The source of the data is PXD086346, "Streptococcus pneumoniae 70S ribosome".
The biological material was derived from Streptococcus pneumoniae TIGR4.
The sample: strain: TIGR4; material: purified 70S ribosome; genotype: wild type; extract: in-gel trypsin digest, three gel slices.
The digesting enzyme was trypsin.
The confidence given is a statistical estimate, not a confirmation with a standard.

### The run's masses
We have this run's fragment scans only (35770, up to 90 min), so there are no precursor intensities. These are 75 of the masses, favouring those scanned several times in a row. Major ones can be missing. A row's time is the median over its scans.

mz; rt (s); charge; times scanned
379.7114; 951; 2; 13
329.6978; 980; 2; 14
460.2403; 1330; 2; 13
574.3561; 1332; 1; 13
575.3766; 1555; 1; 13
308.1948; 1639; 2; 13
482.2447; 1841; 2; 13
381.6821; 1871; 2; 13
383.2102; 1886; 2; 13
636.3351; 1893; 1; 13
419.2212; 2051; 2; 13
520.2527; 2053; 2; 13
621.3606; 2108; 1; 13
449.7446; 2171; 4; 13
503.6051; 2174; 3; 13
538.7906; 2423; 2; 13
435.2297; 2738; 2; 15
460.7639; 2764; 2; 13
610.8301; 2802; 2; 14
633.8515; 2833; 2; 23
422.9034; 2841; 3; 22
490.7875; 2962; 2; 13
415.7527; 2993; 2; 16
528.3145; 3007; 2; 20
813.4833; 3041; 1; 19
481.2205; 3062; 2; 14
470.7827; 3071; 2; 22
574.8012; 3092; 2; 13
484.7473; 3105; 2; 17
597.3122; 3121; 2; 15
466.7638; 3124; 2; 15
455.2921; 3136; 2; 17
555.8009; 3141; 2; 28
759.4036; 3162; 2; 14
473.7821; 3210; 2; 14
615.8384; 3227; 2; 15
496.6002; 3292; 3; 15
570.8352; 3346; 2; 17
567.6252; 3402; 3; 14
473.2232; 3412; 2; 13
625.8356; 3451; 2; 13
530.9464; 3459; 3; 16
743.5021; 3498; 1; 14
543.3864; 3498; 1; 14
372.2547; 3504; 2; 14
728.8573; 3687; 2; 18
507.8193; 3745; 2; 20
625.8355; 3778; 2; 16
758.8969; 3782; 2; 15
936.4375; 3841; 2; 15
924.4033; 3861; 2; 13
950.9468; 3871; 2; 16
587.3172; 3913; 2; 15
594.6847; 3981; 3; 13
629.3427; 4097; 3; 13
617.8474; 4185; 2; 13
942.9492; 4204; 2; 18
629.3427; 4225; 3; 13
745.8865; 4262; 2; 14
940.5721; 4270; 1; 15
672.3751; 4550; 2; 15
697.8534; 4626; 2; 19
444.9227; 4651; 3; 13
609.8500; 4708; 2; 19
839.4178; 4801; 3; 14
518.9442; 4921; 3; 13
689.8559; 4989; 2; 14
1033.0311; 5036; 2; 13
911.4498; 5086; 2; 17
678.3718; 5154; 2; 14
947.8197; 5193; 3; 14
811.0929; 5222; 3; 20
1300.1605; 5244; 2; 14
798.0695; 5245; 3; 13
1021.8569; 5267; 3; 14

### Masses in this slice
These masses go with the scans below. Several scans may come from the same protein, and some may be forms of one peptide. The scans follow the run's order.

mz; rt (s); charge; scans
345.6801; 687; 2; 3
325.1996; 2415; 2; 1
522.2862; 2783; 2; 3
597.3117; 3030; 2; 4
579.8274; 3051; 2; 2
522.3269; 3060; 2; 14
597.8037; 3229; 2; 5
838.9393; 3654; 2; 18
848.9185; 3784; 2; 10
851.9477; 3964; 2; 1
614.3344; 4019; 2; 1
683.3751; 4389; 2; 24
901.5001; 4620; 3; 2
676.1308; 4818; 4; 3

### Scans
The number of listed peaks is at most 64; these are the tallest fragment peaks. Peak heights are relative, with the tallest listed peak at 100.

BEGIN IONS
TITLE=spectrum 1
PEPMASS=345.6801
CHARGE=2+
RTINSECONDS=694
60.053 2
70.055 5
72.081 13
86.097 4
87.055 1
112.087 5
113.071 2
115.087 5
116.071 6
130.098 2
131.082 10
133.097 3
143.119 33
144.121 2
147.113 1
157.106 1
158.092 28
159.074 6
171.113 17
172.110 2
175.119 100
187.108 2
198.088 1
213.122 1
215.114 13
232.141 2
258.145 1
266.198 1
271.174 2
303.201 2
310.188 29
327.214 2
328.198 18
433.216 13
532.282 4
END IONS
Annotation: none
Ranked matches: not identified

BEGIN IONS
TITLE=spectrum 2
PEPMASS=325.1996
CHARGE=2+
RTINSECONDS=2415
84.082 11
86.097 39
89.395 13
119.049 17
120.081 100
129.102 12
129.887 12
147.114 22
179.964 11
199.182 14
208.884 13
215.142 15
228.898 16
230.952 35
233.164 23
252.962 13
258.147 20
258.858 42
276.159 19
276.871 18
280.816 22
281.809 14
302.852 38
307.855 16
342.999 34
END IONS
Annotation: none
Ranked matches: no peptide assigned

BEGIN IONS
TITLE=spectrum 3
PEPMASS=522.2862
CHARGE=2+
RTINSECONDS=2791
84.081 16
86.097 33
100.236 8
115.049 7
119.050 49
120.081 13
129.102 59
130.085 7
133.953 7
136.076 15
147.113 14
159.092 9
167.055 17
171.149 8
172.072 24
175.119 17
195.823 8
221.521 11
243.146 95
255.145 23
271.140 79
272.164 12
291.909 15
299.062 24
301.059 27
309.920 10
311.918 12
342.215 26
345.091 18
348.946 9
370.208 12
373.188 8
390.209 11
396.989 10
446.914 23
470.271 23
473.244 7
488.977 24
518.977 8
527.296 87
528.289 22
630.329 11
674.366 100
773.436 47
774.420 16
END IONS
Annotation: 175.119: y1 +R; 470.271: y4 +PTP; 527.296: y5 +G; 674.366: y6 +F; 773.436: y7 +V; 115.049: b2 +GG; 172.072: b3 +G; 271.140: b4 +V; 370.208: b5 +V; 255.145: y2-NH3; 243.146: a4; 342.215: a5; 120.081: Imm-F
Ranked matches:
#1 GGGVVFGPTPR (99%)
Source protein: Large ribosomal subunit protein uL4 (rplD, Q97SV4)

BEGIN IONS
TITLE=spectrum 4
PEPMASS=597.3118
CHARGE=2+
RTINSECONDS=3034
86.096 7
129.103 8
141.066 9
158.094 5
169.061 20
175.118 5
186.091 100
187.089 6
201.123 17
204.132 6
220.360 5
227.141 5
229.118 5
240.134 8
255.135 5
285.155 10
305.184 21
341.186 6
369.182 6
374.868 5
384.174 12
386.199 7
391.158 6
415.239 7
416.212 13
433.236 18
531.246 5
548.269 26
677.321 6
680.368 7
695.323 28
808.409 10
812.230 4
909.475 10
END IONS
Annotation: 204.132: y2 +GK; 305.184: y3 +T; 433.236: y4 +Q; 548.269: y5 +D; 695.323: y6 +F; 808.409: y7 +L; 909.475: y8 +T; 186.091: b2 +AN; 285.155: b3 +V; 386.199: b4 +T; 129.103: y1-H2O; 416.212: y4-NH3; 531.246: y5-NH3; 677.321: y6-H2O; 169.061: b2-NH3; 369.182: b4-NH3; 158.094: a2; 201.123: int VT; 391.158: int FDQ; 86.096: Imm-L/I
Ranked matches:
#1 ANVTLFDQTGK (99%)
Source protein: Large ribosomal subunit protein uL4 (rplD, Q97SV4)

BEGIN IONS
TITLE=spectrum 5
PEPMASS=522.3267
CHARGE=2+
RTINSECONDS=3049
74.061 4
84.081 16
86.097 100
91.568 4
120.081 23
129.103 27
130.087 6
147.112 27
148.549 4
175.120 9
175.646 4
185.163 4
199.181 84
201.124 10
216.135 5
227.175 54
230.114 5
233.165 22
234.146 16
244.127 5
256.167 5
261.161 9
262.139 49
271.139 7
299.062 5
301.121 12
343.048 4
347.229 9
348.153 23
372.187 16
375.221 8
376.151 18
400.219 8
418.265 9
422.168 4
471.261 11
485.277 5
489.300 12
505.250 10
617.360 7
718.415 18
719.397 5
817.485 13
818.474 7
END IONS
Annotation: 147.112: y1 +K; 234.146: y2 +S; 347.229: y3 +I; 418.265: y4 +A; 489.300: y5 +A; 617.360: y6 +Q; 718.415: y7 +T; 817.485: y8 +V; 227.175: b2 +LL; 129.103: y1-H2O; 130.087: y1-NH3; 216.135: y2-H2O; 199.181: a2; 201.124: int VT; 230.114: int TQ; 256.167: int AAI; 271.139: int QAA; 372.187: int TQAA; 400.219: int VTQA; 74.061: Imm-T; 84.081: Imm-K-NH3; 86.097: Imm-L/I
Ranked matches:
#1 LLVTQAAISK (99%)
Source protein: Large ribosomal subunit protein uL4 (rplD, Q97SV4)

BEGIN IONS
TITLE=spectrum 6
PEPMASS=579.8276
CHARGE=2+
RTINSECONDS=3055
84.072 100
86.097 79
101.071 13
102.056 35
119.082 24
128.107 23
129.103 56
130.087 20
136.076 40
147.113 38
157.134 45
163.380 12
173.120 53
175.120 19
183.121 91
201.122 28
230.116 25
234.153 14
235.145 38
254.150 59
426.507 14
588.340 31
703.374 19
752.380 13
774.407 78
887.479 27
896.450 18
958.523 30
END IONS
Annotation: 175.120: y1 +R; 588.340: y5; 703.374: y6 +D; 774.407: y7 +A; 887.479: y8 +I; 958.523: y9 +A; 201.122: b2 +VT; 254.150: b3-H2O; 86.097: Imm-L/I
Ranked matches:
#1 VTAIADNLVSR (99%)
Source protein: Zinc metalloprotease ZmpB (zmpB, Q9L7Q2)

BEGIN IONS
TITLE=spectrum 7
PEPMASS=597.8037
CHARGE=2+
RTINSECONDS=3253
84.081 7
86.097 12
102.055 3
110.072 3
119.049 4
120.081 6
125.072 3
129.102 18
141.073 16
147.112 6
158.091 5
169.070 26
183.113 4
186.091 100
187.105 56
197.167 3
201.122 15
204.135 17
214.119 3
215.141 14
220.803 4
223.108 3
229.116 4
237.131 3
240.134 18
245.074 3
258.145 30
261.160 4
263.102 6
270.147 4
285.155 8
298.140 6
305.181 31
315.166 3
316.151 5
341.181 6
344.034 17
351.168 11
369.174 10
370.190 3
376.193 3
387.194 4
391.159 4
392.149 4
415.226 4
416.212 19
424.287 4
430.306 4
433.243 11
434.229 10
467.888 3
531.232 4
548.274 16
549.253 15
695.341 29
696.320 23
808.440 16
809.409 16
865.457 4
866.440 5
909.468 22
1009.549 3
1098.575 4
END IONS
Against scan 4, the neutral mass is about 0.98 Da heavier. Shared peaks include scan 4's y2, y3, y4, y5 and y8. Shifted by that mass: that scan's b4 to 387.194.
Annotation: 147.112: y1 +K; 204.135: y2 +G; 305.181: y3 +T; 433.243: y4 +Q; 548.274: y5 +D; 695.341: y6 +F; 808.440: y7 +L; 909.468: y8 +T; 387.194: b4; 129.102: y1-H2O; 187.105: y2-NH3; 415.226: y4-H2O; 416.212: y4-NH3; 531.232: y5-NH3; 369.174: b4-H2O; 258.145: a3; 298.140: int N[+0.9840]VT-H2O; 316.151: int N[+0.9840]VT; 84.081: Imm-K-NH3; 86.097: Imm-L/I; 120.081: Imm-F
Ranked matches:
#1 AN[+0.9840]VTLFDQTGK (55%)
#2 ANVTLFDQ[+0.9840]TGK (40%)
The peaks do not settle the modification site.
Source protein: Large ribosomal subunit protein uL4 (rplD, Q97SV4)

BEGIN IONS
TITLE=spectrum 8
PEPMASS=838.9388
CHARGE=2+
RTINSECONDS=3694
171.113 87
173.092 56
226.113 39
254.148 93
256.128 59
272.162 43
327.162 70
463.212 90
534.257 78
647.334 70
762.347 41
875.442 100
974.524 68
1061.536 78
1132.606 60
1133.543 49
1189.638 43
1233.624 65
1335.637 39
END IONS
Annotation: 463.212: y4; 534.257: y5 +A; 647.334: y6 +I; 875.442: y8 +LD; 974.524: y9 +V; 1061.536: y10 +S; 1132.606: y11 +A; 1233.624: y12 +T; 171.113: b2 +VA; 272.162: b3 +T; 254.148: b3-H2O; 173.092: int AT
Ranked matches:
#1 VATATTASVLDIANSDK (99%)
Source protein: Large ribosomal subunit protein uL4 (rplD, Q97SV4)

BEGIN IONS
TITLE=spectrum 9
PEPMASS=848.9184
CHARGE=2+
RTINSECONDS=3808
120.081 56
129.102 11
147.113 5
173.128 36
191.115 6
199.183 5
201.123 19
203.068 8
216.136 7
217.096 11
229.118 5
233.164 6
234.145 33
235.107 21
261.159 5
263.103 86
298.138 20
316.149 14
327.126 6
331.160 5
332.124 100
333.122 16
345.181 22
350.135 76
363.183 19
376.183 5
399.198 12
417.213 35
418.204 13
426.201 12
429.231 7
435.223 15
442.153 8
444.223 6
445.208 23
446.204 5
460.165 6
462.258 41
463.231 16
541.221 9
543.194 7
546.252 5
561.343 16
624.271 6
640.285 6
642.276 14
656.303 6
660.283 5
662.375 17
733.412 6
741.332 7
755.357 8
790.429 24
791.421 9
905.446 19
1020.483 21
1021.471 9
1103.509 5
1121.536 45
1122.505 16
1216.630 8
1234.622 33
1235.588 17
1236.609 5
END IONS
Annotation: none
Ranked matches: no peptide assigned
Several fragments fit a peptide of similar m/z: FDSILTDNGATVVESK [z=2] - 147.113: y1; 234.145: y2; 263.103: b2; 350.135: b3; 462.258: y4; 662.375: y6; 733.412: y7; 790.429: y8

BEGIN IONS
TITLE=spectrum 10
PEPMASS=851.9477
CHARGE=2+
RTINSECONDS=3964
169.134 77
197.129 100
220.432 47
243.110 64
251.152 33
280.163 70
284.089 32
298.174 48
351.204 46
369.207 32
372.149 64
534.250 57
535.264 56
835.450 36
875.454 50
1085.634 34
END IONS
Annotation: 534.250: y5; 875.454: y8 +LDI; 197.129: b2 +[+26.0157]-VA; 298.174: b3 +T; 369.207: b4 +A; 280.163: b3-H2O; 351.204: b4-H2O; 169.134: a2
Ranked matches:
#1 [+26.0157]-VATATTASVLDIANSDK (40%)
Source protein: Large ribosomal subunit protein uL4 (rplD, Q97SV4), if the peptide is right

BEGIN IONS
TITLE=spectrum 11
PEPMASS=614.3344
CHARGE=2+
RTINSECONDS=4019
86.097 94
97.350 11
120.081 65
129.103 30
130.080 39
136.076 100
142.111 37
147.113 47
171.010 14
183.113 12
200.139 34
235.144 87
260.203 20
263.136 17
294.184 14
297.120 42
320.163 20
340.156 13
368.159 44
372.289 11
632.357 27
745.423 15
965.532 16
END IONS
Annotation: 147.113: y1 +K; 632.357: y6; 965.532: y9 +GYL; 263.136: b2 +YV; 320.163: b3 +G; 129.103: y1-H2O; 235.144: a2; 86.097: Imm-L/I; 136.076: Imm-Y
Ranked matches:
#1 YVGYLSGDILK (90%)
Source protein: Zinc metalloprotease ZmpB (zmpB, Q9L7Q2)

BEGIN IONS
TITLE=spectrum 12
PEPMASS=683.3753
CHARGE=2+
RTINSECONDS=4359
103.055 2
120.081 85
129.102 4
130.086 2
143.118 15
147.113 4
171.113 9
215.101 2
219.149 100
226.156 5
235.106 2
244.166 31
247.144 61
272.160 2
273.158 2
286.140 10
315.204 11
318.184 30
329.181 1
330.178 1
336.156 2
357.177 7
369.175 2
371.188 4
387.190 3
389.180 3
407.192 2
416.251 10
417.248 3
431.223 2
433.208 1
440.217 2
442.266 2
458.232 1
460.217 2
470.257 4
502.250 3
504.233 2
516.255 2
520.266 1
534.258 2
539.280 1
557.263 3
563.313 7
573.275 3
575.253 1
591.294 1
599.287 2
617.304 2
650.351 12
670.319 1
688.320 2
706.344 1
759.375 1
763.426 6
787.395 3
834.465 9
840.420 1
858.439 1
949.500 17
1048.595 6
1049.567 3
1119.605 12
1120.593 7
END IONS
Annotation: 147.113: y1 +K; 244.166: y2 +P; 315.204: y3 +A; 416.251: y4 +T; 563.313: y5 +F; 650.351: y6 +S; 763.426: y7 +L; 834.465: y8 +A; 949.500: y9 +D; 1119.605: y11 +AV; 247.144: b2 +FV; 318.184: b3 +A; 417.248: b4 +V; 129.102: y1-H2O; 130.086: y1-NH3; 226.156: y2-H2O; 219.149: a2; 143.118: int VA-CO; 171.113: int VA; 215.101: int VD; 235.106: int SF; 272.160: int ALS; 286.140: int AVD; 336.156: int SFT; 357.177: int AVDA; 387.190: int DALS; 407.192: int SFTA; 120.081: Imm-F
Ranked matches:
#1 FVAVDALSFTAPK (99%)
Source protein: Large ribosomal subunit protein uL4 (rplD, Q97SV4)

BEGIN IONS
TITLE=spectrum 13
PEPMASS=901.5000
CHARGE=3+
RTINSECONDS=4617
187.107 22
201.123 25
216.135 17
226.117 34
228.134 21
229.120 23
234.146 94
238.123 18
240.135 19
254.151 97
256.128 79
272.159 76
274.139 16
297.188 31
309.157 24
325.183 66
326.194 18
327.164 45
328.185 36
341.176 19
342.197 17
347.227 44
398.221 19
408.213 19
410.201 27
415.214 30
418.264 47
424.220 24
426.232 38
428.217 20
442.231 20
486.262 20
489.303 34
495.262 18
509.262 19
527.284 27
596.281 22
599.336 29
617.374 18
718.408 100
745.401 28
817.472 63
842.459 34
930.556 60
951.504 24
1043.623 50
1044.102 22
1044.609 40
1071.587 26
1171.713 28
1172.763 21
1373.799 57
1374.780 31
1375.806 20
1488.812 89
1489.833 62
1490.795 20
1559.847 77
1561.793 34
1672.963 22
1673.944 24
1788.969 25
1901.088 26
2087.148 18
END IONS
Relative to scan 8, this peptide measures about 1025.62 Da heavier. Shared peaks include that scan's b3. Shifted by that mass: that scan's y4 to 1488.812 (y14 here), y5 to 1559.847 (y15 here), y6 to 1672.963 (y16 here), y8 to 1901.088 (y18 here), y10 to 2087.148 (y20 here).
Annotation: 234.146: y2 +SK; 347.227: y3 +I; 418.264: y4 +A; 489.303: y5 +A; 617.374: y6 +Q; 718.408: y7 +T; 817.472: y8 +V; 930.556: y9 +L; 1373.799: y13; 1488.812: y14 +N[+0.9840]; 1559.847: y15 +A; 1672.963: y16 +I; 1901.088: y18 +LD; 2087.148: y20 +SV; 1044.102: y20(2+); 272.159: b3 +VAT; 216.135: y2-H2O; 201.123: y4-NH3(2+); 254.151: b3-H2O; 325.183: b4-H2O; 426.232: b5-H2O; 527.284: b6-H2O; 187.107: int SV; 256.128: int TAT-H2O; 274.139: int TAT; 328.185: int VLD; 1044.609: y20(2+) M+1
Ranked matches:
#1 VATATTASVLDIAN[+0.9840]SDKLLVTQAAISK (90%)
Source protein: Large ribosomal subunit protein uL4 (rplD, Q97SV4)

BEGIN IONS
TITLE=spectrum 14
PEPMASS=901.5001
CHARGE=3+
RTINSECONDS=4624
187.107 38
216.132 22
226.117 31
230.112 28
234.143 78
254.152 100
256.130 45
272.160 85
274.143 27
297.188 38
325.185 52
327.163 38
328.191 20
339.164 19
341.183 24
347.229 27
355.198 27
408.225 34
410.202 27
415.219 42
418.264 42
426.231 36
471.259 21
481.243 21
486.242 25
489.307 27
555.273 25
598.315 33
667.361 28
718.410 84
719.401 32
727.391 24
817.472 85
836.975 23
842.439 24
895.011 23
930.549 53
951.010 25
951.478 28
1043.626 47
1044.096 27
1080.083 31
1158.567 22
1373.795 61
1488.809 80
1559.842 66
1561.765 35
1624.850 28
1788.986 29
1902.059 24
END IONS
The same precursor as scan 13 and at about the same time. Shared peaks include that scan's y5, y7, y8, y9, y13, y14, y15 and y20(2+).
Annotation: 234.143: y2 +SK; 347.229: y3 +I; 418.264: y4 +A; 489.307: y5 +A; 718.410: y7 +TQ; 817.472: y8 +V; 930.549: y9 +L; 1043.626: y10 +L; 1373.795: y13 +SDK; 1488.809: y14 +N[+0.9840]; 1559.842: y15 +A; 836.975: y16(2+) +I; 1044.096: y20(2+); 272.160: b3 +VAT; 216.132: y2-H2O; 254.152: b3-H2O; 325.185: b4-H2O; 426.231: b5-H2O; 598.315: b7-H2O; 187.107: int SV; 230.112: int TQ; 415.219: int SVLD
Ranked matches:
#1 VATATTASVLDIAN[+0.9840]SDKLLVTQAAISK (98%)
Source protein: Large ribosomal subunit protein uL4 (rplD, Q97SV4)

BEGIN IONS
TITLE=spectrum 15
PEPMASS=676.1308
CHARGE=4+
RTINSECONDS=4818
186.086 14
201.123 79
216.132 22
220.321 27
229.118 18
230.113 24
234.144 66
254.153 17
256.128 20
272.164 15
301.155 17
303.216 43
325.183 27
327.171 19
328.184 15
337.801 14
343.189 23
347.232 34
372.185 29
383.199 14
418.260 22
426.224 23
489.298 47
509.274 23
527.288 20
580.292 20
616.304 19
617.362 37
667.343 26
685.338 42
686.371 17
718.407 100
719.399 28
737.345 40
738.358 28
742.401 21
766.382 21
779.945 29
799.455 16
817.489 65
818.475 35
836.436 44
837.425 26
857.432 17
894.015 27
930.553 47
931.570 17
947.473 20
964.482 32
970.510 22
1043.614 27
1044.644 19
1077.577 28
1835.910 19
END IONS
Compared with scan 13, the neutral mass is about 0.98 Da lighter. Shared peaks include scan 13's y2, y3, y4, y5, y6, y7, y8 and y9.
Annotation: 234.144: y2 +SK; 347.232: y3 +I; 418.260: y4 +A; 489.298: y5 +A; 617.362: y6 +Q; 718.407: y7 +T; 817.489: y8 +V; 930.553: y9 +L; 779.945: y15(2+); 894.015: y17(2+) +DI; 272.164: b3 +VAT; 216.132: y2-H2O; 201.123: y4-NH3(2+); 799.455: y8-H2O; 254.153: b3-H2O; 325.183: b4-H2O; 527.288: b6-H2O; 685.338: b8-H2O; 186.086: int AN; 229.118: int LD; 230.113: int TQ; 328.184: int VLD; 372.185: int TQAA
Ranked matches:
#1 VATATTASVLDIANSDKLLVTQAAISK (90%)
Source protein: Large ribosomal subunit protein uL4 (rplD, Q97SV4)

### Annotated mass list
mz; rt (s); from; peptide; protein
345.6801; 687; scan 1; unknown; -
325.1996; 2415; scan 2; unknown; -
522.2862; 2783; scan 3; GGGVVFGPTPR; rplD
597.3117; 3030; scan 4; ANVTLFDQTGK; rplD
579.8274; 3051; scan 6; VTAIADNLVSR; zmpB
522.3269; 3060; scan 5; LLVTQAAISK; rplD
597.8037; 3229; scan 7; AN[+0.9840]VTLFDQTGK (site uncertain); rplD
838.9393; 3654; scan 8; VATATTASVLDIANSDK; rplD
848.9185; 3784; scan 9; unknown; -
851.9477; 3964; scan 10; [+26.0157]-VATATTASVLDIANSDK (only a guess); rplD, if the peptide is right
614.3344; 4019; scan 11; YVGYLSGDILK; zmpB
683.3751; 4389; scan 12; FVAVDALSFTAPK; rplD
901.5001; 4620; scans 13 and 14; VATATTASVLDIAN[+0.9840]SDKLLVTQAAISK; rplD
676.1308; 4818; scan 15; VATATTASVLDIANSDKLLVTQAAISK; rplD

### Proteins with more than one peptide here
- Scans 3, 4, 5, 7, 8, 12, 13, 14 and 15: 6 peptides of Large ribosomal subunit protein uL4 (rplD, Q97SV4). These scans cover residues 2-12, 85-95, 123-135 and 175-201 of its 207 residues. Scan 10 may belong here too.
- Scans 6 and 11: 2 peptides of Zinc metalloprotease ZmpB (zmpB, Q9L7Q2). These scans cover residues 145-155 and 720-730 of its 1906 residues.